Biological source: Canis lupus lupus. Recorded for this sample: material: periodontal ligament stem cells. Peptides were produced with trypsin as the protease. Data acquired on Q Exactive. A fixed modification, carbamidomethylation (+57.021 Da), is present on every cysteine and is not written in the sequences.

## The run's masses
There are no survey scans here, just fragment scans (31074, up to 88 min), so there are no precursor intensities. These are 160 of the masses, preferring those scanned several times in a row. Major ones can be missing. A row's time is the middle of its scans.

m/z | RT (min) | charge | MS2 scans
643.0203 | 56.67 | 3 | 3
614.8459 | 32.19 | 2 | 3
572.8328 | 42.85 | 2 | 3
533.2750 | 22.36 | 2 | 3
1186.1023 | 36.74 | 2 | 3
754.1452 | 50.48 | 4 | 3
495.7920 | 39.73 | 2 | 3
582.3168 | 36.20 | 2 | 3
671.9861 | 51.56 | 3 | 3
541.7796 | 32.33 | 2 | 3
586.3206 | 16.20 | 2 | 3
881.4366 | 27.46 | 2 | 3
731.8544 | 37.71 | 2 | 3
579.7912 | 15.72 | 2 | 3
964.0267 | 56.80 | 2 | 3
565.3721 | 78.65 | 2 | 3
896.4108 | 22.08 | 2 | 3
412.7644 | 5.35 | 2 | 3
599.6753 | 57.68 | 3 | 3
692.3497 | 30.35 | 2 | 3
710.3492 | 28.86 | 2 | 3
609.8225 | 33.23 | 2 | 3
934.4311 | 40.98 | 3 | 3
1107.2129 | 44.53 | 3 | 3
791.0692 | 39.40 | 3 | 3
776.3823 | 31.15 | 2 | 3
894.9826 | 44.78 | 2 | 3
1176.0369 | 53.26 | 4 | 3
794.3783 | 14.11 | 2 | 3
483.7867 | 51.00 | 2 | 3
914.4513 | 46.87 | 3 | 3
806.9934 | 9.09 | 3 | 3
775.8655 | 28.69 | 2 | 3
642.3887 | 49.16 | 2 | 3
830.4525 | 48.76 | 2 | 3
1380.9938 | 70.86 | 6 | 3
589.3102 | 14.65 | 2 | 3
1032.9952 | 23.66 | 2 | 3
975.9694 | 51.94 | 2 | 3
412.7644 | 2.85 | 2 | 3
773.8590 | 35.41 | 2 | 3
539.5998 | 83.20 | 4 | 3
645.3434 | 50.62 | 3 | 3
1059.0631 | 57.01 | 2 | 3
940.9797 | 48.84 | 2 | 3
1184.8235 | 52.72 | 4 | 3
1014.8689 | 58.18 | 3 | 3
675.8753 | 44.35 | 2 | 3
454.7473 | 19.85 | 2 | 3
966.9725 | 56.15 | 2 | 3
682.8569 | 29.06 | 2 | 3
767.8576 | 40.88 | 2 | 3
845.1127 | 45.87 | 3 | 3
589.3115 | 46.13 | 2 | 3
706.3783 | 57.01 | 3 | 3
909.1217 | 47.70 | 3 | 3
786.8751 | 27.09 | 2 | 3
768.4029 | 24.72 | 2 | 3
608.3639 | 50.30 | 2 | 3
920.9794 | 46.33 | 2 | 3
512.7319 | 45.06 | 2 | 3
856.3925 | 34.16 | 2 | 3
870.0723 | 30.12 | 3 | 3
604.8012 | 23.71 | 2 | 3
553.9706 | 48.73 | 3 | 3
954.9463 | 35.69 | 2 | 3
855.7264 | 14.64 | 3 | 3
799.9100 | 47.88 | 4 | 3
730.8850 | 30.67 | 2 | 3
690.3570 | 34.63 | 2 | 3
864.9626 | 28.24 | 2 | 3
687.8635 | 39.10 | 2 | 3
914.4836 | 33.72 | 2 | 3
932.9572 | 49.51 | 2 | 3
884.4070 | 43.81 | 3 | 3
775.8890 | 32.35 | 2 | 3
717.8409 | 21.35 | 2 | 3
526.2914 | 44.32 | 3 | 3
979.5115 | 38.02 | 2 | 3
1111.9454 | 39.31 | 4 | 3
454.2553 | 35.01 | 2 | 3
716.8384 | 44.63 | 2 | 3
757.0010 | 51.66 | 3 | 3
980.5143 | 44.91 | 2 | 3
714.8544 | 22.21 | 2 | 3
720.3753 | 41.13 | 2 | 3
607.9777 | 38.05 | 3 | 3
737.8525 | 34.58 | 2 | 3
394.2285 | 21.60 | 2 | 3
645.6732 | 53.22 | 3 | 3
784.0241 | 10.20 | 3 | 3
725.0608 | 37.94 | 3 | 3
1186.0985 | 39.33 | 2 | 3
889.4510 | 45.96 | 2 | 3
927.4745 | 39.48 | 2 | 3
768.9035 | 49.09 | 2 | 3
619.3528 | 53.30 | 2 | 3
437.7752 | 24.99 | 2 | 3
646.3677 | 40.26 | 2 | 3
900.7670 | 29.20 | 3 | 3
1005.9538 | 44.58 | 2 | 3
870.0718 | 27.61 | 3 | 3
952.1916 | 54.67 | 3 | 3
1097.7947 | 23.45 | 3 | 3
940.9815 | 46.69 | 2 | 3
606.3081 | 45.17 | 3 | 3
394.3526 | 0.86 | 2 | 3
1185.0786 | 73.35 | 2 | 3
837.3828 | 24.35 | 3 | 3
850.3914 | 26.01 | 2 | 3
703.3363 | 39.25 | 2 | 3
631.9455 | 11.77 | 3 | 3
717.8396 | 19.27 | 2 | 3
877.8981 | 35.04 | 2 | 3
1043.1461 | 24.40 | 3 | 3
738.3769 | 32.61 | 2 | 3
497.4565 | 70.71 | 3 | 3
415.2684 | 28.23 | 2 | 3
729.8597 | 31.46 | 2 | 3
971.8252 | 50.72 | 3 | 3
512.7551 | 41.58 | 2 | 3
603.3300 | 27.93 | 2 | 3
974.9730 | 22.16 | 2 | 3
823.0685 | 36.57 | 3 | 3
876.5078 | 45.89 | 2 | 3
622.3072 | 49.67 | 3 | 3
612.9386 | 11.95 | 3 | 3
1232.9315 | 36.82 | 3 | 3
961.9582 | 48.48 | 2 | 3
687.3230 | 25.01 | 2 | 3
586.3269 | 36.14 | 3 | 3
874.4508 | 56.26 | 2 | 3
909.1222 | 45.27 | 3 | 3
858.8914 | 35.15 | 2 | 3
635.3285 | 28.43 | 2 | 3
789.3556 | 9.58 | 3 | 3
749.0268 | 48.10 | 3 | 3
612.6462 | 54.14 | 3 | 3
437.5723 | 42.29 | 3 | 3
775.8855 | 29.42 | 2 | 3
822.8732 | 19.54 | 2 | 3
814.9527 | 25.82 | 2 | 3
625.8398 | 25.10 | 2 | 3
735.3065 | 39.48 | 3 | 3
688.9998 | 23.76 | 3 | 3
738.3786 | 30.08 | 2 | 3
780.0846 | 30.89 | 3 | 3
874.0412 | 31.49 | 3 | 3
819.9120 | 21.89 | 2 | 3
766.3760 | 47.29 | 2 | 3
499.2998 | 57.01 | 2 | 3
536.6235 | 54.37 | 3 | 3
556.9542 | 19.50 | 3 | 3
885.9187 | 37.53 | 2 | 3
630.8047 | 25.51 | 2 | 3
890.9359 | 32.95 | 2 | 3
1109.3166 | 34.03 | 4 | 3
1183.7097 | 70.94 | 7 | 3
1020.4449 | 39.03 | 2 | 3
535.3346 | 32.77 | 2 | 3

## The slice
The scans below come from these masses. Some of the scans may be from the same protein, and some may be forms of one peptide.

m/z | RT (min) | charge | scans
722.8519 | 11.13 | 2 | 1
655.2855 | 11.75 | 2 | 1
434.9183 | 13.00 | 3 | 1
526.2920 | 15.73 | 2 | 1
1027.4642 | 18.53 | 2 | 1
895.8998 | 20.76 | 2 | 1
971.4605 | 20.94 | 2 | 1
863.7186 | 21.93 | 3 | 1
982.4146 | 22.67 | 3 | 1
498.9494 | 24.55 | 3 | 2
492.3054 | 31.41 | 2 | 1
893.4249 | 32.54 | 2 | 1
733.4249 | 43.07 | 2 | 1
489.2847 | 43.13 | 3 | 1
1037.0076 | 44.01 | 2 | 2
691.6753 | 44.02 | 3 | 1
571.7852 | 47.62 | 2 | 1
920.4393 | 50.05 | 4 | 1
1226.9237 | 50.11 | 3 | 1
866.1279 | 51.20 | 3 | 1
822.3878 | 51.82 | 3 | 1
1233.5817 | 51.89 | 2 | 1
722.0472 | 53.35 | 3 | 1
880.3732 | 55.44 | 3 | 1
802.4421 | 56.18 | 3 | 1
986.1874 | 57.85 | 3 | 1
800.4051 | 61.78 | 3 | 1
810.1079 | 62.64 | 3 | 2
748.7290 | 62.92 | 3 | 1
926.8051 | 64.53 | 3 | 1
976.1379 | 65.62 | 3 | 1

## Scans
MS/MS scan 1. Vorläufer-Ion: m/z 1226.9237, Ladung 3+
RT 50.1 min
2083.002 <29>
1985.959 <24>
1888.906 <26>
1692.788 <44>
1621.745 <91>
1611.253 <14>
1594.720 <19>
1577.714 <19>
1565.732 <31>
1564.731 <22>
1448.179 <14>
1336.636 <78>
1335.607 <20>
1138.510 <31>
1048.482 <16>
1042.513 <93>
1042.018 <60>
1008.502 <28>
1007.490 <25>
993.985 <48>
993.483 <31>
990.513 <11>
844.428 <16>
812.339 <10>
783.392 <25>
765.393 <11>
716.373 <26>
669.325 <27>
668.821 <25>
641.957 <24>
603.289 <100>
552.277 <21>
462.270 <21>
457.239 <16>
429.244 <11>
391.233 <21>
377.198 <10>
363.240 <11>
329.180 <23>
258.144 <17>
Labelled peaks: 258.144 b3 | 329.180 b4 | 377.198 y3 | 391.233 PPPV internal | 429.244 a5 | 457.239 b5 | 462.270 PPPVA internal | 552.277 PAGTPQ internal | 603.289 y5 | 668.821 y11++ | 669.325 y11++ isotope | 716.373 y6 | 765.393 b9-H2O | 783.392 b9 | 844.428 y7 | 993.483 y18++ | 993.985 y18++ isotope | 1007.490 y8 | 1008.502 b11 | 1042.018 y19++ | 1042.513 y19++ isotope | 1336.636 y11 | 1564.731 y13 | 1565.732 y13 isotope | 1594.720 b16 | 1621.745 y14 | 1692.788 y15 | 1888.906 y17 | 1985.959 y18 | 2083.002 y19
Proposed peptide: GSIAQPAGTPQPQSNCPPPVAGPMPTMYQIPEMAR isolated at M+2
P(correct): 90%
Other contenders: GSIAQPAGTPQPQSN[Deamidated]CPPPVAGPMPTMYQIPEMAR isolated at M+1 - 5%
Protein: Neurogenic locus notch homolog protein 2 (NOTCH2, A0A8P0SFF2)

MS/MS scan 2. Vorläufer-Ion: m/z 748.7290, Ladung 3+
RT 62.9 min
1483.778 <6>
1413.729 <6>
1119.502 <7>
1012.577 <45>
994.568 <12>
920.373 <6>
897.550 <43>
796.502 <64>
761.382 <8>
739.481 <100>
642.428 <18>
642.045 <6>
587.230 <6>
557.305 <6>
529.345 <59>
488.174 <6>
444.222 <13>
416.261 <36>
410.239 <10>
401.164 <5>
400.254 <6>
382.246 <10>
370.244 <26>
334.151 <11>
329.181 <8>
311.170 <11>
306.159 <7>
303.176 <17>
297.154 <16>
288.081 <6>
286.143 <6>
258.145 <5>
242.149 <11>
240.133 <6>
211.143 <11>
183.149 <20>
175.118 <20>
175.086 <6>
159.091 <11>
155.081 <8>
Labelled peaks: 155.081 GP internal | 159.091 imm(W) | 175.118 y1 | 183.149 PI-CO internal | 211.143 PI internal | 240.133 GLS-H2O internal | 242.149 b3 | 258.145 GLS internal | 288.081 DDG internal | 303.176 y2 | 306.159 FW-CO internal | 311.170 b4-H2O | 329.181 b4 | 334.151 FW internal | 370.244 y6++ | 401.164 DDGL internal | 410.239 b5-H2O | 416.261 y3 | 488.174 WADD internal | 529.345 y4 | 557.305 b6-H2O | 642.428 y5 | 739.481 y6 | 796.502 y7 | 897.550 y8 | 994.568 y9-H2O | 1012.577 y9 | 1119.502 b11 | 1483.778 y14
Proposed peptide: AGLSVFWADDGLDTGPILLQR
P(correct): 99%
Protein: formyltetrahydrofolate dehydrogenase (ALDH1L2, A0A8C0YTD5)

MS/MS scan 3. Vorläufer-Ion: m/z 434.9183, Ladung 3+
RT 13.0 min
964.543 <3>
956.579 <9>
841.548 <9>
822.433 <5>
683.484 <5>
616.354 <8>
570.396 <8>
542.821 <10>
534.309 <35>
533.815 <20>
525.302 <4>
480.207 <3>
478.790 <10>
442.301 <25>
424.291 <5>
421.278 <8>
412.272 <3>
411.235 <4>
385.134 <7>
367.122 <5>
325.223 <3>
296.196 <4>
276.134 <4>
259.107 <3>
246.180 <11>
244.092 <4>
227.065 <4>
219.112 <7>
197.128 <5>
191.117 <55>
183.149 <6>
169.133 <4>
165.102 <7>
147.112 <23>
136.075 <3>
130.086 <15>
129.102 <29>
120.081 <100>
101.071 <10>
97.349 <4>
Labelled peaks: 101.071 imm(Q) | 120.081 imm(F) | 129.102 y1-H2O | 130.086 y1-NH3 | 147.112 y1 | 169.133 PV-CO internal | 191.117 a2 | 197.128 PV internal | 219.112 b2 | 244.092 QD internal | 246.180 y2 | 276.134 FQ internal | 296.196 PVV internal | 325.223 KPV internal | 411.235 y11+++ | 412.272 y8-H2O++ | 421.278 y8++ | 424.291 y4-H2O | 442.301 y4 | 478.790 y9++ | 533.815 y10-H2O++ | 534.309 y10-NH3++ | 542.821 y10++ | 570.396 y5 | 616.354 y11++ | 683.484 y6 | 841.548 y8 | 956.579 y9
Proposed peptide: AFQDGTLKPVVK
P(correct): 99%
Protein: Protein disulfide-isomerase A4 (PDIA4, A0A8I3NL88)

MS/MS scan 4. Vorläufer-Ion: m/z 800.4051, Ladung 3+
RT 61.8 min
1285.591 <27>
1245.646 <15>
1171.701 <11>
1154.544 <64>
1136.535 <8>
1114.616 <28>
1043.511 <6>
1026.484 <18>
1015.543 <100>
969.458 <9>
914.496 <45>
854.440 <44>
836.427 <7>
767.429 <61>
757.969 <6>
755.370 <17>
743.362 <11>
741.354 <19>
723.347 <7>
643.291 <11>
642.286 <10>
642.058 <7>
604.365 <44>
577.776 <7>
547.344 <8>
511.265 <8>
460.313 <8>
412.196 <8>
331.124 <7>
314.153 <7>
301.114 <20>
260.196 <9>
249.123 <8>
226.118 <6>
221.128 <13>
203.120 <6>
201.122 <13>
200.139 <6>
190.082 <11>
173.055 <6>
Labelled peaks: 173.055 N[Deamidated]G internal | 201.122 VT internal | 221.128 TF-CO internal | 226.118 PGA internal | 249.123 TF internal | 260.196 y2 | 301.114 N[Deamidated]GQ internal | 412.196 PGAW internal | 460.313 y4 | 511.265 b5 | 547.344 y5 | 604.365 y6 | 642.286 PGAWTE internal | 723.347 b7-H2O | 741.354 b7 | 767.429 y7 | 836.427 b8-H2O | 854.440 b8 | 914.496 y8 | 969.458 b9 | 1015.543 y9 | 1026.484 b10 | 1114.616 y10 | 1136.535 b11-H2O | 1154.544 b11 | 1245.646 y11 | 1285.591 b12
Proposed peptide: VPGAWTEIN[Deamidated]GQMVTFYGSSLLK
P(correct): 85%
Other contenders: PVGAWTEIN[Deamidated]GQMVTFYGSSLLK - 10%
Protein: formyltetrahydrofolate dehydrogenase (ALDH1L2, A0A8C0YTD5)

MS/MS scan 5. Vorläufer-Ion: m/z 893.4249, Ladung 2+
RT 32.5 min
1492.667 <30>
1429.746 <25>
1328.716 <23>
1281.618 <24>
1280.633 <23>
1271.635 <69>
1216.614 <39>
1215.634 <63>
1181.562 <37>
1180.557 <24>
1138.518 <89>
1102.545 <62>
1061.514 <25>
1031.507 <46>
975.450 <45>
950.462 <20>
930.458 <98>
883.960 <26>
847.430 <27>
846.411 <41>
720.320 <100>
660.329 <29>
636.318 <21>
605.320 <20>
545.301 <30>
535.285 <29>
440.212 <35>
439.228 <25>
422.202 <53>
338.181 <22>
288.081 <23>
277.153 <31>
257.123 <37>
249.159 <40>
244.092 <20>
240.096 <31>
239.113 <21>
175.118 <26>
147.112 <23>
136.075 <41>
Labelled peaks: none
Proposed peptide: none found

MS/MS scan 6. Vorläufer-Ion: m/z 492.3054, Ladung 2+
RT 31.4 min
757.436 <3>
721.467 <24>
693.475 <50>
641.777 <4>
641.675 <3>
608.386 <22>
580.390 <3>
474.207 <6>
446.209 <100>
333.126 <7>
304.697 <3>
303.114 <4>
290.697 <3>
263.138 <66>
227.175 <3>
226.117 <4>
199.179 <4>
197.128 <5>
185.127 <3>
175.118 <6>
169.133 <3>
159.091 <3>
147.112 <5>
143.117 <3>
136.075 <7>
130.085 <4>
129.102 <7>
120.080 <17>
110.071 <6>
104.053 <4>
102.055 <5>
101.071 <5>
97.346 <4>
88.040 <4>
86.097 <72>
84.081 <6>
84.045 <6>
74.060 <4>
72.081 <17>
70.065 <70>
Labelled peaks: 70.065 imm(P) | 84.045 imm(Q-NH3) | 86.097 imm(L/I) | 101.071 imm(Q) | 120.080 imm(F) | 199.179 a2 | 226.117 PQ internal | 227.175 b2 | 263.138 y2 | 304.697 b5++ | 580.390 a5 | 608.386 b5 | 693.475 a6 | 721.467 b6 | 757.436 y6
Proposed peptide: LLRPQIPF
P(correct): 80%
Protein: Vacuolar protein sorting 13 homolog C (VPS13C, A0A8C0MZ44), if the peptide is right

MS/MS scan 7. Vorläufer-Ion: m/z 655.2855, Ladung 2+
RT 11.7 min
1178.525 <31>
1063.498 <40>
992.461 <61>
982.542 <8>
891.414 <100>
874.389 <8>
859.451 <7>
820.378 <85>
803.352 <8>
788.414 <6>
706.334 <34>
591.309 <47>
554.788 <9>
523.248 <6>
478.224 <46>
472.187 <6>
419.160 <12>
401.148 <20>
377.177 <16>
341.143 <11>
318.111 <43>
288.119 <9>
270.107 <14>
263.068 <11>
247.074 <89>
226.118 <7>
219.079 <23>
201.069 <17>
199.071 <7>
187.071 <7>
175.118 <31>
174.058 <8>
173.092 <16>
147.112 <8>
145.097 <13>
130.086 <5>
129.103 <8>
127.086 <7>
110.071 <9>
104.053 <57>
Labelled peaks: 104.053 imm(M) | 145.097 AT-CO internal | 173.092 AT internal | 175.118 y1 | 187.071 DA internal | 219.079 a2 | 247.074 b2 | 270.107 DAT-H2O internal | 288.119 DAT internal | 318.111 b3 | 377.177 y3 | 401.148 b4-H2O | 419.160 b4 | 472.187 b5-H2O | 478.224 y4 | 523.248 y10-H2O++ | 591.309 y5 | 706.334 y6 | 803.352 y7-NH3 | 820.378 y7 | 874.389 y8-NH3 | 891.414 y8 | 992.461 y9 | 1063.498 y10 | 1178.525 y11
Proposed peptide: MDATANDITSDR
P(correct): 99%
Protein: Protein disulfide-isomerase A4 (PDIA4, A0A8I3NL88)

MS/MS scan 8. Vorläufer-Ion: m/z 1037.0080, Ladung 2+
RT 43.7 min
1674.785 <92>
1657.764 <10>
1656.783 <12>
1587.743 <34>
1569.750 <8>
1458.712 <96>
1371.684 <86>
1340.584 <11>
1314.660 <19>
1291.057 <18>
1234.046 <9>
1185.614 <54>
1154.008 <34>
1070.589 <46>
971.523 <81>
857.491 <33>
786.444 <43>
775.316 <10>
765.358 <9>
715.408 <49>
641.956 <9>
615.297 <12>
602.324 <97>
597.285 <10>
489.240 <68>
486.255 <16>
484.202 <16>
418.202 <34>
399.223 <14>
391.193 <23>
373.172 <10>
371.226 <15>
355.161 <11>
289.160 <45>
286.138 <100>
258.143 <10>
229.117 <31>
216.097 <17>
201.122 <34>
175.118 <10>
Labelled peaks: 175.118 y1 | 201.122 a2 | 229.117 b2 | 258.143 a3 | 286.138 b3 | 289.160 y3 | 371.226 a4 | 399.223 b4 | 418.202 y4 | 486.255 b5 | 489.240 y5 | 597.285 b6-H2O | 602.324 y6 | 615.297 b6 | 715.408 y7 | 786.444 y8 | 971.523 y10 | 1070.589 y11 | 1185.614 y12 | 1314.660 y13 | 1340.584 b14-H2O | 1371.684 y14 | 1458.712 y15 | 1569.750 y16-H2O | 1587.743 y16 | 1656.783 y17-H2O | 1657.764 y17-NH3 | 1674.785 y17
Proposed peptide: DLGLSESGEDVNAAILAEGGR
P(correct): 99%
Protein: Protein disulfide-isomerase A4 (PDIA4, A0A8I3NL88)

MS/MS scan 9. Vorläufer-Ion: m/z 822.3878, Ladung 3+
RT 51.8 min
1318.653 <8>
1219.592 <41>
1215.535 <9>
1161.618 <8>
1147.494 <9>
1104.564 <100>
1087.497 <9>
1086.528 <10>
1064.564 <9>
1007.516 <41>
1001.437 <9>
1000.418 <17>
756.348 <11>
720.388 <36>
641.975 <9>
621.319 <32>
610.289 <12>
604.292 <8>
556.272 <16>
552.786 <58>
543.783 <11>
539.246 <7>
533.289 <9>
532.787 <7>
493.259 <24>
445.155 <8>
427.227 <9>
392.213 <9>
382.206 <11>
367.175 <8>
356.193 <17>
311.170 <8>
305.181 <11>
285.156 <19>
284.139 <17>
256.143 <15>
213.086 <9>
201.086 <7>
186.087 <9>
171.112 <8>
Labelled peaks: 171.112 b2 | 186.087 NA internal | 201.086 AE internal | 213.086 DP internal | 256.143 PW-CO internal | 284.139 PW internal | 285.156 b3 | 305.181 y3 | 356.193 b4 | 392.213 y4 | 427.227 b5 | 445.155 AEED internal | 493.259 y5 | 539.246 b6-NH3 | 543.783 y10-H2O++ | 552.786 y10++ | 556.272 b6 | 604.292 y6-NH3 | 621.319 y6 | 720.388 y7 | 756.348 b8 | 1000.418 b10 | 1007.516 y9 | 1104.564 y10 | 1147.494 b11 | 1219.592 y11 | 1318.653 y12
Proposed peptide: GLNAAEAEEDFVDPWTVQTSSAK
P(correct): 99%
Protein: Tryptophan--tRNA ligase, cytoplasmic (WARS1, A0A8C0MJL8)

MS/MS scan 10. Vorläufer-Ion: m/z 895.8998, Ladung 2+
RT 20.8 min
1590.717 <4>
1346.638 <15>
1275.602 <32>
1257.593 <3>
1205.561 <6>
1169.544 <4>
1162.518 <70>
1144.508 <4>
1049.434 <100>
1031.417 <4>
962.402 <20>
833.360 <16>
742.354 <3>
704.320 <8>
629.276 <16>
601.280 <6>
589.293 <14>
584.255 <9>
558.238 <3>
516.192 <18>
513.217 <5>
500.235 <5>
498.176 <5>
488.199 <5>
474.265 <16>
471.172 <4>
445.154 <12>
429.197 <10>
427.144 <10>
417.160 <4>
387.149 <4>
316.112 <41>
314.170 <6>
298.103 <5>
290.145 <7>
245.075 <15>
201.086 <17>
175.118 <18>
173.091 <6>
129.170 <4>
Labelled peaks: 173.091 a2 | 175.118 y1 | 201.086 b2 | 245.075 ED internal | 290.145 y2 | 298.103 b3-H2O | 314.170 EAL internal | 316.112 b3 | 417.160 a4 | 427.144 b4-H2O | 429.197 DEAL internal | 445.154 b4 | 474.265 y4 | 488.199 a5 | 498.176 b5-H2O | 516.192 b5 | 589.293 y5 | 601.280 a6 | 629.276 b6 | 704.320 y6 | 742.354 b7 | 833.360 y7 | 962.402 y8 | 1031.417 y9-H2O | 1049.434 y9 | 1144.508 y10-H2O | 1162.518 y10 | 1257.593 y11-H2O | 1275.602 y11 | 1346.638 y12 | 1590.717 y14
Proposed peptide: AEDEALLSEEDDAIDR
P(correct): 99%
Protein: Neurogenic locus notch homolog protein 2 (NOTCH2, A0A8P0SFF2)

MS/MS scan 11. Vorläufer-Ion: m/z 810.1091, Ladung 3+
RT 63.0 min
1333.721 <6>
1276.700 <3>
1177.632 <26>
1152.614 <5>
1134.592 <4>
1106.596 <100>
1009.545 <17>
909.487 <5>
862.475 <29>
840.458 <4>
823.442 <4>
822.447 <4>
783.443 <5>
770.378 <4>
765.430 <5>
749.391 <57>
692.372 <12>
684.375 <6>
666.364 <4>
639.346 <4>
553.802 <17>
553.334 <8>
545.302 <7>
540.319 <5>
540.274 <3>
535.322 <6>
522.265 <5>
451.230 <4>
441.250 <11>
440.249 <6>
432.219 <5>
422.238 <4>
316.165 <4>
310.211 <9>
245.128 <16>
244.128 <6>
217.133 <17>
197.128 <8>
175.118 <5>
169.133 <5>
Labelled peaks: 169.133 PV-CO internal | 175.118 y1 | 197.128 PV internal | 217.133 PF-CO internal | 244.128 b3 | 245.128 PF internal | 310.211 PVI internal | 316.165 APF internal | 422.238 b5-H2O | 432.219 y3 | 440.249 b5 | 441.250 PVIM internal | 535.322 b6-H2O | 540.319 PVIMV internal | 545.302 y4 | 553.334 b6 | 553.802 y9++ | 666.364 b7-H2O | 684.375 b7 | 692.372 y5 | 749.391 y6 | 765.430 b8-H2O | 783.443 b8 | 822.447 b9-H2O | 823.442 y16++ | 840.458 b9 | 862.475 y7 | 1009.545 y8 | 1106.596 y9 | 1134.592 b13-H2O | 1152.614 b13 | 1177.632 y10 | 1276.700 y11 | 1333.721 y12
Proposed peptide: AATPVIMVGPGTGVAPFIGFIQER
P(correct): 99%
Protein: NADPH--cytochrome P450 reductase (POR, A0A8I3MSA7)

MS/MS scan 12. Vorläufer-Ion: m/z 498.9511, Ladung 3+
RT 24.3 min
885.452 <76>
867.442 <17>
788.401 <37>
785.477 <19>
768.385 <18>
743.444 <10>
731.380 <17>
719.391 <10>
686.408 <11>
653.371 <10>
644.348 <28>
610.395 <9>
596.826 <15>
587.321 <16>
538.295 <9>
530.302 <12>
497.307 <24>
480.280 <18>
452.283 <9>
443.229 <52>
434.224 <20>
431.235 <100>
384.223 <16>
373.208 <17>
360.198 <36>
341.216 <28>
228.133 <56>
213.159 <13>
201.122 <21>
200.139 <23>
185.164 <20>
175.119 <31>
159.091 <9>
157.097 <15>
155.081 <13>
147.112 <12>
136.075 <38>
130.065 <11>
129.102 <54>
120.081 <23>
Labelled peaks: 129.102 a2 | 155.081 PG internal | 157.097 b2 | 175.119 y1 | 185.164 VI-CO internal | 200.139 IN-CO internal | 213.159 VI internal | 228.133 IN internal | 341.216 INI internal | 360.198 y3 | 384.223 b4 | 431.235 y4 | 434.224 y10-H2O++ | 443.229 y10++ | 480.280 b5-NH3 | 497.307 b5 | 530.302 y5 | 587.321 y6 | 610.395 b6 | 644.348 y7 | 731.380 y8 | 788.401 y9 | 867.442 y10-H2O | 885.452 y10
Proposed peptide: GVINIIPGSGGVAGQR
P(correct): 99%
Protein: formyltetrahydrofolate dehydrogenase (ALDH1L2, A0A8C0YTD5)

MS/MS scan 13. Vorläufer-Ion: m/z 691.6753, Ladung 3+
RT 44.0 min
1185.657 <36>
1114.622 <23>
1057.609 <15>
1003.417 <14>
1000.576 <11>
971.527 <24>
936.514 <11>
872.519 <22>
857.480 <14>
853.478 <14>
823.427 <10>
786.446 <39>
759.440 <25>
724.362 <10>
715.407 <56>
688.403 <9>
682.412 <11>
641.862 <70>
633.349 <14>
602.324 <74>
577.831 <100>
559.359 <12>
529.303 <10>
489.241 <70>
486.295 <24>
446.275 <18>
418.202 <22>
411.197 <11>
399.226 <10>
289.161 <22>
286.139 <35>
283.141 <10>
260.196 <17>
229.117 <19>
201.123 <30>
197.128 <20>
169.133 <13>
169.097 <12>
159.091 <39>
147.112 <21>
Same neutral mass as scan 8, in a different charge state and at about the same time. Recurring here: that scan's b4, y3, y4, y5, y6, y7, y8 and y10.
Labelled peaks: 201.123 a2 | 229.117 b2 | 286.139 b3 | 289.161 y3 | 399.226 b4 | 418.202 y4 | 489.241 y5 | 602.324 y6 | 715.407 y7 | 786.446 y8 | 857.480 y9 | 971.527 y10 | 1003.417 b10
Proposed peptide: DLGLSESGEDVNAAILAEGGR
P(correct): 99%
Protein: Protein disulfide-isomerase A4 (PDIA4, A0A8I3NL88)
Further peaks fit a co-eluting peptide: VPANQLAEIWLK, 2+, precursor 691.40. Ions: 147.112 y1 | 197.128 b2 | 260.196 y2 | 446.275 y3 | 559.359 y4 | 688.403 y5 | 759.440 y6 | 823.427 b8 | 872.519 y7 | 936.514 b9 | 1000.576 y8 | 1114.622 y9 | 1185.657 y10

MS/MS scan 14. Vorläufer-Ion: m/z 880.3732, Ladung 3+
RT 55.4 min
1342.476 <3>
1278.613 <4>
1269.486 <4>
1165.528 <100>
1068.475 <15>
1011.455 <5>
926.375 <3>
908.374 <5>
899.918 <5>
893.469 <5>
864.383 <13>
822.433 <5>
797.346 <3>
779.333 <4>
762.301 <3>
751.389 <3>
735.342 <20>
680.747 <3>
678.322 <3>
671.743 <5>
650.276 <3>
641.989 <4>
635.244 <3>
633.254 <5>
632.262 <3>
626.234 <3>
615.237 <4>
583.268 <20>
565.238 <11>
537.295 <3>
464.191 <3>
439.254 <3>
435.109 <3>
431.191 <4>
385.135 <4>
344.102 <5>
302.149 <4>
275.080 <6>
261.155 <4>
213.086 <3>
Labelled peaks: 213.086 b2-NH3 | 275.080 CN internal | 302.149 PGF internal | 385.135 b4-NH3 | 431.191 PGFE internal | 435.109 CNC internal | 464.191 y3 | 565.238 y4 | 583.268 y10++ | 632.262 b6-H2O | 633.254 b6-NH3 | 650.276 b6 | 678.322 y5 | 735.342 y6 | 779.333 b7-H2O | 797.346 b7 | 864.383 y7 | 908.374 b8-H2O | 1011.455 y8 | 1068.475 y9 | 1165.528 y10 | 1278.613 y11 | 1342.476 b11-H2O
Proposed peptide: QTGDFTFECNCLPGFEGITCER isolated at M+1
P(correct): 99%
Protein: Neurogenic locus notch homolog protein 2 (NOTCH2, A0A8P0SFF2)

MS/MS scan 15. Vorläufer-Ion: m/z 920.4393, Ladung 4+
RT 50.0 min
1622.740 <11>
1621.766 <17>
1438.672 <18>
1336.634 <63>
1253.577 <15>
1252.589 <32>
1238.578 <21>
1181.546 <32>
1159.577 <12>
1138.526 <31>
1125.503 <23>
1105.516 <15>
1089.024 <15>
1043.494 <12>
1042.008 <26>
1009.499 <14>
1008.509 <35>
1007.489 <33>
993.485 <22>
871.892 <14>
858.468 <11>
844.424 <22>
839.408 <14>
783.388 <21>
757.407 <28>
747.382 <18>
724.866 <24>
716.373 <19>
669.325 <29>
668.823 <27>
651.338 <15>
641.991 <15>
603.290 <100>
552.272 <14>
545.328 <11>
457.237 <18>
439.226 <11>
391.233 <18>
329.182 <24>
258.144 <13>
Labelled peaks: 258.144 b3 | 329.182 b4 | 391.233 PPPV internal | 439.226 b5-H2O | 457.237 b5 | 552.272 PAGTPQ internal | 603.290 y5 | 668.823 y11++ | 669.325 y11++ isotope | 716.373 y6 | 783.388 b9 | 844.424 y7 | 993.485 y18++ | 1007.489 y8 | 1008.509 b11 | 1042.008 y19++ | 1138.526 y9 | 1336.634 y11 | 1438.672 y26-H2O++ | 1621.766 y14
Proposed peptide: GSIAQPAGTPQPQSNCPPPVAGPMPTMYQIPEMAR isolated at M+2
P(correct): 40%
Other contenders: GSIAQPAGTPQPQSN[Deamidated]CPPPVAGPMPTMYQIPEMAR isolated at M+1 - 35%; GSIAQPAGTPQPQ[Deamidated]SNCPPPVAGPMPTMYQIPEMAR isolated at M+1 - 10%
Protein: Neurogenic locus notch homolog protein 2 (NOTCH2, A0A8P0SFF2)

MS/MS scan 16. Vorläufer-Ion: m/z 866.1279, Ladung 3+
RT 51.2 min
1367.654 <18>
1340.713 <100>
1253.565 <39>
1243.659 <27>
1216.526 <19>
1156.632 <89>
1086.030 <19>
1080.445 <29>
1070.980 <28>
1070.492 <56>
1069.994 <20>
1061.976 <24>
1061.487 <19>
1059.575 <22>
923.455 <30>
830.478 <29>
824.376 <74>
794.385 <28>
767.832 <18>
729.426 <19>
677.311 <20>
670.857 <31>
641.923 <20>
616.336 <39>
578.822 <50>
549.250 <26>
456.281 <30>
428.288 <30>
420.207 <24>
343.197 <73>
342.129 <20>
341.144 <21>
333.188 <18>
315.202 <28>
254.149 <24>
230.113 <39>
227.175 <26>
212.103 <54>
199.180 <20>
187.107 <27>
Labelled peaks: 199.180 a2 | 227.175 b2 | 343.197 QTI internal | 578.822 y10++ | 616.336 y5 | 670.857 y12++ | 729.426 y6 | 830.478 y7 | 1059.575 y9 | 1156.632 y10 | 1243.659 y11 | 1340.713 y12
Proposed peptide: ILLENLGEASSQPSPTQTIQEAIR isolated at M+1
P(correct): 90%
Protein: Vacuolar protein sorting 13 homolog C (VPS13C, A0A8C0MZ44)

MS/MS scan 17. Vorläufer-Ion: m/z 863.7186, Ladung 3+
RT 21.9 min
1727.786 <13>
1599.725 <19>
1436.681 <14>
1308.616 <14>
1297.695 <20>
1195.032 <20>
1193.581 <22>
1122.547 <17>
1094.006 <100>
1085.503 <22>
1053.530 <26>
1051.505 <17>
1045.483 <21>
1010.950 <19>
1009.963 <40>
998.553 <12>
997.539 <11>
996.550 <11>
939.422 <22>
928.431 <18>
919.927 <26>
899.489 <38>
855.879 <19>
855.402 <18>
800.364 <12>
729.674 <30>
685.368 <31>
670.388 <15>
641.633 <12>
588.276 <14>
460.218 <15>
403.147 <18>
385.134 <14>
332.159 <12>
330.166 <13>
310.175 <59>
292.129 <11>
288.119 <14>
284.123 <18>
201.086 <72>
Labelled peaks: 201.086 b2 | 284.123 DPA internal | 288.119 b3 | 292.129 YQ internal | 310.175 y2 | 332.159 PAY internal | 385.134 b4-H2O | 403.147 b4 | 460.218 PAYQ internal | 588.276 PAYQQ internal | 800.364 y13++ | 855.402 y14-H2O++ | 855.879 y14-NH3++ | 919.927 y15-NH3++ | 928.431 y15++ | 1009.963 y16++ | 1045.483 y17++ | 1051.505 y8 | 1085.503 y18-NH3++ | 1094.006 y18++ | 1122.547 y9 | 1193.581 y10 | 1195.032 y20++ | 1308.616 y11 | 1436.681 y12 | 1599.725 y13 | 1727.786 y14
Proposed peptide: AESDPAYQQYQDAANNLREDYK
P(correct): 99%
Protein: Protein disulfide-isomerase A4 (PDIA4, A0A8I3NL88)

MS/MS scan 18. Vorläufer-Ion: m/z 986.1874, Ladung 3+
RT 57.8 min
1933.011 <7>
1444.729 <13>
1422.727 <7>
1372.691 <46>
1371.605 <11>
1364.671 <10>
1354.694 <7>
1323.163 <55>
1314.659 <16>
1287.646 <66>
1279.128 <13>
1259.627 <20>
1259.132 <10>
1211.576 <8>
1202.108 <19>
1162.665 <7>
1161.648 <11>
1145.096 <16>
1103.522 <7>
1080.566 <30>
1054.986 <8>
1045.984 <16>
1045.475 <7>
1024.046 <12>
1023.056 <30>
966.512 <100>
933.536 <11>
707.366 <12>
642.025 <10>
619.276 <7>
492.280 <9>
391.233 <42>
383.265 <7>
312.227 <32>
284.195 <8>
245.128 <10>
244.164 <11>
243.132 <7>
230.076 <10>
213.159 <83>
Labelled peaks: 213.159 b2 | 245.128 PF internal | 312.227 b3 | 383.265 b4 | 391.233 y3 | 492.280 y4 | 707.366 y6 | 933.536 y8 | 966.512 y17++ | 1023.056 y18++ | 1080.566 y19++ | 1145.096 y20++ | 1161.648 y10 | 1202.108 y21++ | 1259.132 y22++ | 1259.627 y22++ isotope | 1279.128 y23-NH3++ | 1287.646 y23++ | 1314.659 y24-NH3++ | 1323.163 y24++ | 1372.691 y25++
Proposed peptide: IVVAGNNEDIPFSRPADLDLIQSTPFK
P(correct): 99%
Protein: Mitochondrial fission factor (MFF, A0A8C0T8B9)

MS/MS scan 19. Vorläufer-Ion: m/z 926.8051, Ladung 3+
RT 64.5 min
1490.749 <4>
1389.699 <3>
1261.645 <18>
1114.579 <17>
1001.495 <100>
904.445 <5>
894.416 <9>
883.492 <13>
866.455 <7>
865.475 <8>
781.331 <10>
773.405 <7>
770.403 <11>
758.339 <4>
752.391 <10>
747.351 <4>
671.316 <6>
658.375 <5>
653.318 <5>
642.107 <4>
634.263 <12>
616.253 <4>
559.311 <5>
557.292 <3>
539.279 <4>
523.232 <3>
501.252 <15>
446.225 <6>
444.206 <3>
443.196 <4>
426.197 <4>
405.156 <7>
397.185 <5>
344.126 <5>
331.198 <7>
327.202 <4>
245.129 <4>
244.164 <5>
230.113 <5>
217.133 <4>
Labelled peaks: 217.133 PF-CO internal | 230.113 TQ internal | 244.164 y2 | 245.129 PF internal | 327.202 LNV internal | 331.198 y3 | 344.126 PMD internal | 405.156 PFC internal | 426.197 b5-H2O | 443.196 PMDV internal | 444.206 b5 | 446.225 y4 | 501.252 y9++ | 539.279 b6-H2O | 557.292 b6 | 559.311 y5 | 634.263 PFCTQ internal | 653.318 b7-H2O | 658.375 y6 | 752.391 b8-H2O | 770.403 b8 | 773.405 y7 | 781.331 PFCTQF internal | 865.475 b9-H2O | 866.455 b9-NH3 | 883.492 b9 | 904.445 y8 | 1001.495 y9 | 1114.579 y10 | 1261.645 y11 | 1389.699 y12 | 1490.749 y13
Proposed peptide: SVGAELNVLPFCTQFIPMDVIDSPK isolated at M+1
P(correct): 99%
Protein: formyltetrahydrofolate dehydrogenase (ALDH1L2, A0A8C0YTD5)

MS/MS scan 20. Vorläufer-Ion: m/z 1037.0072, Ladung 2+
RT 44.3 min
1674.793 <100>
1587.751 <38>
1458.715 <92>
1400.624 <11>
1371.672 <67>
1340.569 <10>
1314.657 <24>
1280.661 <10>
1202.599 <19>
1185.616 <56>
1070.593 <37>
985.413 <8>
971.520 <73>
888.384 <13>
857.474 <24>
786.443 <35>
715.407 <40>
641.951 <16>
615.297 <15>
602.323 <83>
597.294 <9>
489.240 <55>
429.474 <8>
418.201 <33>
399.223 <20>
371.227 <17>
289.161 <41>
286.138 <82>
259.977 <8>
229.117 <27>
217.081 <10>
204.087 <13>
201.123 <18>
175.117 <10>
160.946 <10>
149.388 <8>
Same precursor as scan 8. Recurring here: that scan's y10, y11, y12, y13, y14, y15, y16 and y17.
Labelled peaks: 175.117 y1 | 201.123 a2 | 217.081 SE internal | 229.117 b2 | 286.138 b3 | 289.161 y3 | 371.227 a4 | 399.223 b4 | 418.201 y4 | 489.240 y5 | 597.294 b6-H2O | 602.323 y6 | 615.297 b6 | 715.407 y7 | 786.443 y8 | 857.474 y9 | 888.384 b9 | 971.520 y10 | 985.413 b10-H2O | 1070.593 y11 | 1185.616 y12 | 1314.657 y13 | 1340.569 b14-H2O | 1371.672 y14 | 1458.715 y15 | 1587.751 y16 | 1674.793 y17
Proposed peptide: DLGLSESGEDVNAAILAEGGR
P(correct): 99%
Protein: Protein disulfide-isomerase A4 (PDIA4, A0A8I3NL88)

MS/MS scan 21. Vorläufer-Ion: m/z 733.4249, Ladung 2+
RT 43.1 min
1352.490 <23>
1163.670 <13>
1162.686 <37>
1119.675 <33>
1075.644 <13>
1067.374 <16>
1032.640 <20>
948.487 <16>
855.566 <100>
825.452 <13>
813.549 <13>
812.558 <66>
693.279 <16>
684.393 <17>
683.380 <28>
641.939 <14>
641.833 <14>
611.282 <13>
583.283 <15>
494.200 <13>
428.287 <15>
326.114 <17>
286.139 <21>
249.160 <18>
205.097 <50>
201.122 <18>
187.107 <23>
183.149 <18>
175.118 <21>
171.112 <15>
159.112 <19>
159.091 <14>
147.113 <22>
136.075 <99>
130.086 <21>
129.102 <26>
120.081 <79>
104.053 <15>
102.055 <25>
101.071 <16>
Labelled peaks: 120.081 imm(F) | 129.102 y1-H2O | 130.086 y1-NH3 | 136.075 imm(Y) | 147.113 y1 | 159.112 VS-CO internal | 187.107 VS internal | 205.097 b2 | 428.287 y7++ | 583.283 a6 | 611.282 b6 | 855.566 y7 | 1075.644 y9 | 1162.686 y10
Proposed peptide: FGVSGYPTIK[Carbamyl]ILK
P(correct): 40%
Protein: Protein disulfide-isomerase A4 (PDIA4, A0A8I3NL88), if the peptide is right

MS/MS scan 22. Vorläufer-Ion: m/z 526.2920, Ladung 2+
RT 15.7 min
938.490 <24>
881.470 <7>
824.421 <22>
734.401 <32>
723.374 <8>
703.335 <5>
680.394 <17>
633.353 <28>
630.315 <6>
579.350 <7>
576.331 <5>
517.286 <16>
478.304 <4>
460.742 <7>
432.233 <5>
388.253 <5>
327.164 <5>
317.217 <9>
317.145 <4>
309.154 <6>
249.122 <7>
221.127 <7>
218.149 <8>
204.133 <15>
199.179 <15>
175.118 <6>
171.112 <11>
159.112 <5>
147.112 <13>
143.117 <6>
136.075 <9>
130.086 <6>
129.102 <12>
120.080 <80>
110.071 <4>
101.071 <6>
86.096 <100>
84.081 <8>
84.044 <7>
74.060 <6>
Labelled peaks: 74.060 imm(T) | 84.081 imm(K-NH3) | 86.096 imm(L/I) | 120.080 imm(F) | 129.102 y1-H2O | 130.086 y1-NH3 | 143.117 a2 | 147.112 y1 | 171.112 b2 | 204.133 y2 | 221.127 FT-CO internal | 249.122 FT internal | 317.145 GSTA internal | 317.217 y3 | 388.253 y4 | 432.233 y9-H2O++ | 460.742 y10-H2O++ | 517.286 precursor-H2O++ | 576.331 y6 | 633.353 y7 | 734.401 y8 | 881.470 y9 | 938.490 y10
Proposed peptide: LGFTGSTAIGK
P(correct): 99%
Protein: formyltetrahydrofolate dehydrogenase (ALDH1L2, A0A8C0YTD5)

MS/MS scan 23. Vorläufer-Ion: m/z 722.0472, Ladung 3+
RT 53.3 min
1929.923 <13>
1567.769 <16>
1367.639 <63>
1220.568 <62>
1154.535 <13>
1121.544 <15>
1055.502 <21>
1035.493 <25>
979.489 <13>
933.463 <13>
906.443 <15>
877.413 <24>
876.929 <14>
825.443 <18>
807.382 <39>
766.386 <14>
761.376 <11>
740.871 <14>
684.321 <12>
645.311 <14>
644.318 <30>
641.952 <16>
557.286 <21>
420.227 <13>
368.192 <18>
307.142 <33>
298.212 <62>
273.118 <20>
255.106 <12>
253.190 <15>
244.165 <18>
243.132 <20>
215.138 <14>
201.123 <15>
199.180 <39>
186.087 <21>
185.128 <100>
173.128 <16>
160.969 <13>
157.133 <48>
Labelled peaks: 157.133 a2 | 173.128 SL-CO internal | 185.128 b2 | 186.087 GQ internal | 201.123 SL internal | 255.106 GQS-H2O internal | 273.118 GQS internal | 298.212 b3 | 307.142 y2 | 420.227 y3 | 557.286 y4 | 644.318 y5 | 684.321 y11++ | 740.871 y12++ | 807.382 y6 | 876.929 y15++ | 906.443 y7 | 933.463 y16++ | 1035.493 y8 | 1220.568 y10 | 1367.639 y11 | 1567.769 y13
Proposed peptide: LALIGQSLFGQEVYSHLCK isolated at M+1
P(correct): 99%
Protein: formyltetrahydrofolate dehydrogenase (ALDH1L2, A0A8C0YTD5)

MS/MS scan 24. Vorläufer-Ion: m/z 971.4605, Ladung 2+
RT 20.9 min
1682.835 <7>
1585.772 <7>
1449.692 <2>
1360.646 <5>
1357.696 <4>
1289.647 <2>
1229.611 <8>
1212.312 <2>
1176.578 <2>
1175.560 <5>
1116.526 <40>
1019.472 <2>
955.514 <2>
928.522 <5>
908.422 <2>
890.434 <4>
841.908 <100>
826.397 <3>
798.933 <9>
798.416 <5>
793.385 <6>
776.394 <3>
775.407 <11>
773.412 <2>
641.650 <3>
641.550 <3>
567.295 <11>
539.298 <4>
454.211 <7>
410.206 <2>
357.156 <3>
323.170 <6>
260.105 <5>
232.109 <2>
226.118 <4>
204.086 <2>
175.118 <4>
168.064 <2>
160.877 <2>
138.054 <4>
Labelled peaks: 175.118 y1 | 226.118 PQ internal | 232.109 a2 | 260.105 b2 | 323.170 PPQ internal | 357.156 b3 | 454.211 b4 | 567.295 PPQML internal | 775.407 y8 | 793.385 y15++ | 826.397 b7 | 841.908 y16++ | 890.434 y9 | 1019.472 y10 | 1116.526 y11 | 1229.611 y12 | 1360.646 y13 | 1585.772 y15 | 1682.835 y16
Proposed peptide: VCPPQMLPEDGANLSSAR
P(correct): 99%
Protein: Mitochondrial fission factor (MFF, A0A8C0T8B9)

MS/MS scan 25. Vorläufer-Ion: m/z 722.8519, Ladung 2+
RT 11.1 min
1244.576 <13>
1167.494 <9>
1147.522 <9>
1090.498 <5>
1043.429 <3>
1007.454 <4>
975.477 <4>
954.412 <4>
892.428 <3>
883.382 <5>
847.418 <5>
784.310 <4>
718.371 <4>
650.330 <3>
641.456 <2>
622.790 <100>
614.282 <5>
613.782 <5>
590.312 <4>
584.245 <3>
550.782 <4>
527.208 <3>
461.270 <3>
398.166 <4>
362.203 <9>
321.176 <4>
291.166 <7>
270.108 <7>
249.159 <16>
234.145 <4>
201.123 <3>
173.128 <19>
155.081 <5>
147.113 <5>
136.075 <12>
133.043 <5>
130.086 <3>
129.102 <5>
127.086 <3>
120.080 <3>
Labelled peaks: 127.086 PG-CO internal | 129.102 y1-H2O | 130.086 y1-NH3 | 147.113 y1 | 155.081 PG internal | 173.128 a2 | 201.123 b2 | 234.145 y2 | 270.108 PGD internal | 291.166 y3 | 362.203 y4 | 398.166 PGDQ internal | 461.270 y5 | 527.208 PGDQE internal | 590.312 y6 | 613.782 y12-H2O++ | 614.282 y12-NH3++ | 622.790 y12++ | 718.371 y7 | 847.418 y8 | 975.477 y9 | 1090.498 y10 | 1147.522 y11 | 1244.576 y12
Proposed peptide: SLPGDQEQEVAGSK
P(correct): 99%
Protein: Neurogenic locus notch homolog protein 2 (NOTCH2, A0A8P0SFF2)

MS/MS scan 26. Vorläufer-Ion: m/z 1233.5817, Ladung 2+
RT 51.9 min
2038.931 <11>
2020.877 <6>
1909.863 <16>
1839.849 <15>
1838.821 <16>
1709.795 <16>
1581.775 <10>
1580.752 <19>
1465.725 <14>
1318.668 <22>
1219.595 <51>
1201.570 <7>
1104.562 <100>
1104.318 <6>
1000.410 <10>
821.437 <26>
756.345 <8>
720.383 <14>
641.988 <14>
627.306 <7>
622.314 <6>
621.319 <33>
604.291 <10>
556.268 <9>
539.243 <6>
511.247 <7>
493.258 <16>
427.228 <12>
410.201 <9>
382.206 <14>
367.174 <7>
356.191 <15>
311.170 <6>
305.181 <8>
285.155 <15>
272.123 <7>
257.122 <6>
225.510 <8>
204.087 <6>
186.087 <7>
Labelled peaks: 186.087 NA internal | 257.122 NAA internal | 272.123 AAE internal | 285.155 b3 | 305.181 y3 | 356.191 b4 | 410.201 b5-NH3 | 427.228 b5 | 493.258 y5 | 539.243 b6-NH3 | 556.268 b6 | 604.291 y6-NH3 | 621.319 y6 | 627.306 b7 | 720.383 y7 | 756.345 b8 | 821.437 y8 | 1000.410 b10 | 1104.562 y10 | 1201.570 y11-H2O | 1219.595 y11 | 1318.668 y12 | 1465.725 y13 | 1580.752 y14 | 1709.795 y15 | 1838.821 y16 | 1909.863 y17 | 2020.877 y18-H2O | 2038.931 y18
Proposed peptide: GLNAAEAEEDFVDPWTVQTSSAK isolated at M+1
P(correct): 99%
Protein: Tryptophan--tRNA ligase, cytoplasmic (WARS1, A0A8C0MJL8)

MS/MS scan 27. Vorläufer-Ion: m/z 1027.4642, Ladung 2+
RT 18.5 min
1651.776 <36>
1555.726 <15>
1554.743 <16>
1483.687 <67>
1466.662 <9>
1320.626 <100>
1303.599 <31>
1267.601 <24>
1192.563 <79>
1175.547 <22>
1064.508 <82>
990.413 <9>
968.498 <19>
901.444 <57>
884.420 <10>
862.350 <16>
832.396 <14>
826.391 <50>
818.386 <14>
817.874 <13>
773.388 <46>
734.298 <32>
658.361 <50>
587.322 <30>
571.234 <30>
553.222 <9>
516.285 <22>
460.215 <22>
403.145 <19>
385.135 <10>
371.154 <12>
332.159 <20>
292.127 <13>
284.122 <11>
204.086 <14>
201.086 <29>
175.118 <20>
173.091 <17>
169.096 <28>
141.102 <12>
Compared with scan 17, this peptide measures about 535.22 Da lighter. Shared peaks include scan 17's b2 and b4. Shifted by that mass: that scan's y8 to 516.285 (y4 here), y9 to 587.322 (y5 here), y10 to 658.361 (y6 here), y11 to 773.388 (y7 here), y12 to 901.444 (y8 here).
Labelled peaks: 141.102 PA-CO internal | 169.096 PA internal | 173.091 a2 | 175.118 y1 | 201.086 b2 | 284.122 DPA internal | 292.127 YQ internal | 332.159 PAY internal | 371.154 SDPA internal | 385.135 b4-H2O | 403.145 b4 | 460.215 PAYQ internal | 516.285 y4 | 553.222 b6-H2O | 571.234 b6 | 587.322 y5 | 658.361 y6 | 734.298 b7 | 773.388 y7 | 817.874 y14-NH3++ | 826.391 y14++ | 862.350 b8 | 884.420 y8-NH3 | 901.444 y8 | 990.413 b9 | 1064.508 y9 | 1175.547 y10-NH3 | 1192.563 y10 | 1303.599 y11-NH3 | 1320.626 y11 | 1466.662 y12-NH3 | 1483.687 y12 | 1651.776 y14
Proposed peptide: AESDPAYQQYQDAANNLR
P(correct): 99%
Protein: Protein disulfide-isomerase A4 (PDIA4, A0A8I3NL88)

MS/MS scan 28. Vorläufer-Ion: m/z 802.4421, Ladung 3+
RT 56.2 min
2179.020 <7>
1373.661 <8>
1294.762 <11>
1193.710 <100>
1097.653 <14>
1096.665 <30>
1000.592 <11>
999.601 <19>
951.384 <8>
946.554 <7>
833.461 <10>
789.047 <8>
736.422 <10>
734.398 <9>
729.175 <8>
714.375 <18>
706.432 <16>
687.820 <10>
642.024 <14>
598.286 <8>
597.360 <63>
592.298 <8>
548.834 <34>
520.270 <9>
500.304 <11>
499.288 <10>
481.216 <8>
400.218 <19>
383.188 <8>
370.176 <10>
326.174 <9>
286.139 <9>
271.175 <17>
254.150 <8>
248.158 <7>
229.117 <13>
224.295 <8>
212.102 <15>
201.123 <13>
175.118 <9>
Labelled peaks: 201.123 VT internal | 212.102 PN internal | 229.117 EV internal | 248.158 y2 | 254.150 b2-NH3 | 271.175 b2 | 383.188 b3-NH3 | 400.218 b3 | 499.288 b4 | 500.304 y9++ | 548.834 y10++ | 597.360 y11++ | 598.286 b10-NH3++ | 714.375 b6 | 999.601 y9 | 1096.665 y10 | 1193.710 y11 | 1294.762 y12
Proposed peptide: VK[Carbamyl]EVSQPNWTPPPEVTLVLTK
P(correct): 30%
Other contenders: [Carbamyl]-VKEVSQPNWTPPPEVTLVLTK - 10%
Protein: Protein disulfide-isomerase A4 (PDIA4, A0A8I3NL88), if the peptide is right

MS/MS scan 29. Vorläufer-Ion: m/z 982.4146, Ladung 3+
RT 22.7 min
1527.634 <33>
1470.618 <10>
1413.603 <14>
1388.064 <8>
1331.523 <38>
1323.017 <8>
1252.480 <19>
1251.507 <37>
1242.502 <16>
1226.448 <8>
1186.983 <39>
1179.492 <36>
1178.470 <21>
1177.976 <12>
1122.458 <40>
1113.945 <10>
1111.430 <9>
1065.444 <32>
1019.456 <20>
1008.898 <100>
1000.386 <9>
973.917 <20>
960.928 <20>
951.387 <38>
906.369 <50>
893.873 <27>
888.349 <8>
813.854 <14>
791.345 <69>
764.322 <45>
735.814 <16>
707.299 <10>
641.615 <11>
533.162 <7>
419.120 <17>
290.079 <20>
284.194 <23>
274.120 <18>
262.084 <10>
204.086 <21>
Labelled peaks: 262.084 CE-CO internal | 274.120 LC internal | 284.194 b3 | 290.079 CE internal | 419.120 CEE internal | 533.162 CEEN internal | 707.299 y12++ | 735.814 y13++ | 764.322 y14++ | 791.345 y7 | 813.854 y15++ | 888.349 y8-H2O | 893.873 y16++ | 906.369 y8 | 951.387 y17++ | 1000.386 y18-NH3++ | 1008.898 y18++ | 1019.456 y9 | 1065.444 y19++ | 1113.945 y20-NH3++ | 1122.458 y20++ | 1177.976 y21-H2O++ | 1178.470 y21-NH3++ | 1179.492 y10 | 1186.983 y21++ | 1242.502 y22-H2O++ | 1251.507 y22++ | 1323.017 y23-NH3++ | 1331.523 y23++ | 1388.064 y24++ | 1413.603 y12 | 1470.618 y13 | 1527.634 y14
Proposed peptide: GLLCEENIDDCVGGPHCLN[Deamidated]GGQCVDR
P(correct): 99%
Protein: Neurogenic locus notch homolog protein 2 (NOTCH2, A0A8P0SFF2)

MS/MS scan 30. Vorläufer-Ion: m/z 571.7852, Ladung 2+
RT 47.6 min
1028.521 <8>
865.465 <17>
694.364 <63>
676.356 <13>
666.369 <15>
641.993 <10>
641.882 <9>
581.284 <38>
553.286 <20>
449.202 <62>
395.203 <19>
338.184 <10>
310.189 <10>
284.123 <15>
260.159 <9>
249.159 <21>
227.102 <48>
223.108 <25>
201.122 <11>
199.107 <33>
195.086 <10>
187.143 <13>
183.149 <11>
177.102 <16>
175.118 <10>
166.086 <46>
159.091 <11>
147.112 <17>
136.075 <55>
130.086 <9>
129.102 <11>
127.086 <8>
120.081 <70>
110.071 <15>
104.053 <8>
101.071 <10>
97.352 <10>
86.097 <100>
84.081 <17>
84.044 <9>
Labelled peaks: 84.044 imm(E-H2O) | 86.097 imm(L/I) | 110.071 imm(H) | 120.081 imm(F) | 159.091 imm(W) | 166.086 y1 | 195.086 b2 | 199.107 PE-CO internal | 201.122 SL internal | 223.108 y2 | 227.102 PE internal | 284.123 PEG internal | 395.203 b4 | 449.202 y4 | 553.286 a5 | 581.284 b5 | 666.369 a6 | 676.356 b6-H2O | 694.364 b6
Proposed peptide: HGSLWLPEGF
P(correct): 99%
Protein: Neurogenic locus notch homolog protein 2 (NOTCH2, A0A8P0SFF2)

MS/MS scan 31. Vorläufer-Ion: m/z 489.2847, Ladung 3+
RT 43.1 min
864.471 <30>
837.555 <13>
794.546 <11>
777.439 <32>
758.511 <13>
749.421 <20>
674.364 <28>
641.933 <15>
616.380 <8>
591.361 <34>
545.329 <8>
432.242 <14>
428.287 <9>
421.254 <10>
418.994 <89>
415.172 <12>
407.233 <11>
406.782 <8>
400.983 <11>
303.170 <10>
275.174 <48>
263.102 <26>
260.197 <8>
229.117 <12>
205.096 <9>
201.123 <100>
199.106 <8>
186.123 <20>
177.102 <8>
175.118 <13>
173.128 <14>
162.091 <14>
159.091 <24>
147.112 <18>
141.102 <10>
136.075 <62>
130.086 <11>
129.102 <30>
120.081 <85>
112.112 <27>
Labelled peaks: 120.081 imm(F) | 129.102 y1-H2O | 130.086 y1-NH3 | 136.075 imm(Y) | 147.112 y1 | 177.102 a2 | 205.096 b2 | 260.197 y2 | 421.254 y11+++ | 428.287 y7++ | 758.511 y6 | 837.555 y7-H2O
Proposed peptide: FGVSGYPTIK[Carbamyl]ILK
P(correct): 40%
Protein: Protein disulfide-isomerase A4 (PDIA4, A0A8I3NL88), if the peptide is right

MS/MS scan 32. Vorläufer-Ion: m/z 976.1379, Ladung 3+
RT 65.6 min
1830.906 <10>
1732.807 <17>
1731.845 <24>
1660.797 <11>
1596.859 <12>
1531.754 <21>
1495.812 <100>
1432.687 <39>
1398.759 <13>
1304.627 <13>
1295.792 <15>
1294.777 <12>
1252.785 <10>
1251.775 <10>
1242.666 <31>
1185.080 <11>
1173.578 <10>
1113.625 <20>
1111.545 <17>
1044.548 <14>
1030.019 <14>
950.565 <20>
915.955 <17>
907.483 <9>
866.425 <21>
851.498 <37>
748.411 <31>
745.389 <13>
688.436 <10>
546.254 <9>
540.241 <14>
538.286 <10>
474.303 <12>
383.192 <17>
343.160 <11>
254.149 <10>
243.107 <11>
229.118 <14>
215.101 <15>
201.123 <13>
Labelled peaks: 215.101 b2 | 343.160 b3 | 538.286 y4 | 540.241 b5-H2O | 866.425 y16++ | 907.483 y8 | 915.955 y17++ | 1030.019 y19++ | 1044.548 y9 | 1111.545 y20++ | 1173.578 y10 | 1185.080 y21++ | 1304.627 y11 | 1432.687 y13 | 1531.754 y14 | 1660.797 y15 | 1731.845 y16 | 1830.906 y17
Proposed peptide: DVQNTFYDIVAEVGAMEHAQAVDYIK
P(correct): 99%
Protein: NADPH--cytochrome P450 reductase (POR, A0A8I3MSA7)

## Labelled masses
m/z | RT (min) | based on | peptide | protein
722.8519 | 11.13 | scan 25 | SLPGDQEQEVAGSK | NOTCH2
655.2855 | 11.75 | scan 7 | MDATANDITSDR | PDIA4
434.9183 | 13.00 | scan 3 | AFQDGTLKPVVK | PDIA4
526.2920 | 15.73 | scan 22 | LGFTGSTAIGK | ALDH1L2
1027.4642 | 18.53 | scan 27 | AESDPAYQQYQDAANNLR | PDIA4
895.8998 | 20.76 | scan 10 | AEDEALLSEEDDAIDR | NOTCH2
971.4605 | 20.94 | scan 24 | VCPPQMLPEDGANLSSAR | MFF
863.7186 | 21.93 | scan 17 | AESDPAYQQYQDAANNLREDYK | PDIA4
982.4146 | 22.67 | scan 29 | GLLCEENIDDCVGGPHCLN[Deamidated]GGQCVDR | NOTCH2
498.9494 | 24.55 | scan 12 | GVINIIPGSGGVAGQR | ALDH1L2
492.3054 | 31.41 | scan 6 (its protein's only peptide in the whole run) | LLRPQIPF (uncertain) | VPS13C, if the peptide is right (rests on one peptide)
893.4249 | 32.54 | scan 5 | unknown | -
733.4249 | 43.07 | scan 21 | FGVSGYPTIK[Carbamyl]ILK (only a guess) | PDIA4, if the peptide is right
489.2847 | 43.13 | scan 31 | FGVSGYPTIK[Carbamyl]ILK (only a guess) | PDIA4, if the peptide is right
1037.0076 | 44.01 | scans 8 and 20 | DLGLSESGEDVNAAILAEGGR | PDIA4
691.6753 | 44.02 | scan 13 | DLGLSESGEDVNAAILAEGGR | PDIA4
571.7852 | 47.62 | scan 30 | HGSLWLPEGF | NOTCH2
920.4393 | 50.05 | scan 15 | GSIAQPAGTPQPQSNCPPPVAGPMPTMYQIPEMAR isolated at M+2 (uncertain) | NOTCH2
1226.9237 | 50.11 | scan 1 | GSIAQPAGTPQPQSNCPPPVAGPMPTMYQIPEMAR isolated at M+2 | NOTCH2
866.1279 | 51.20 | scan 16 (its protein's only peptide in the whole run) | ILLENLGEASSQPSPTQTIQEAIR isolated at M+1 | VPS13C (rests on one peptide)
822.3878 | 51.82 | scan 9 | GLNAAEAEEDFVDPWTVQTSSAK | WARS1
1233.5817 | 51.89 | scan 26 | GLNAAEAEEDFVDPWTVQTSSAK isolated at M+1 | WARS1
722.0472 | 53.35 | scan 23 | LALIGQSLFGQEVYSHLCK isolated at M+1 | ALDH1L2
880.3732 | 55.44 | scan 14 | QTGDFTFECNCLPGFEGITCER isolated at M+1 | NOTCH2
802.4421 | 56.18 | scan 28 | VK[Carbamyl]EVSQPNWTPPPEVTLVLTK (only a guess) | PDIA4, if the peptide is right
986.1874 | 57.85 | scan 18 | IVVAGNNEDIPFSRPADLDLIQSTPFK | MFF
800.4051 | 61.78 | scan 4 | VPGAWTEIN[Deamidated]GQMVTFYGSSLLK | ALDH1L2
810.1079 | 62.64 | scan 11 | AATPVIMVGPGTGVAPFIGFIQER | POR
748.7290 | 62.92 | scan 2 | AGLSVFWADDGLDTGPILLQR | ALDH1L2
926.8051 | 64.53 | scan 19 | SVGAELNVLPFCTQFIPMDVIDSPK isolated at M+1 | ALDH1L2
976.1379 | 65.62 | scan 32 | DVQNTFYDIVAEVGAMEHAQAVDYIK | POR

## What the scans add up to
- Scans 1, 10, 14, 15, 25, 29 and 30: 6 peptides of Neurogenic locus notch homolog protein 2 (NOTCH2, A0A8P0SFF2). These scans cover residues 493-514, 1474-1499, 1864-1877, 1961-1970, 2026-2041 and 2568-2602 of its 2726 residues.
- Scans 2, 4, 12, 19, 22 and 23: 6 peptides of formyltetrahydrofolate dehydrogenase (ALDH1L2, A0A8C0YTD5). These scans cover residues 25-43, 97-121, 152-172, 252-273, 642-657 and 667-677 of its 1035 residues.
- Scans 3, 7, 8, 13, 17, 20 and 27: 5 peptides of Protein disulfide-isomerase A4 (PDIA4, A0A8I3NL88). These scans cover residues 289-310, 439-459, 479-490 and 558-569 of its 620 residues. Scans 21, 28 and 31 may belong here too.
- Scans 11 and 32: 2 peptides of NADPH--cytochrome P450 reductase (POR, A0A8I3MSA7). These scans cover residues 774-797 and 917-942 of its 956 residues.
- Scans 18 and 24: 2 peptides of Mitochondrial fission factor (MFF, A0A8C0T8B9). These scans cover residues 83-109 and 234-251 of its 379 residues.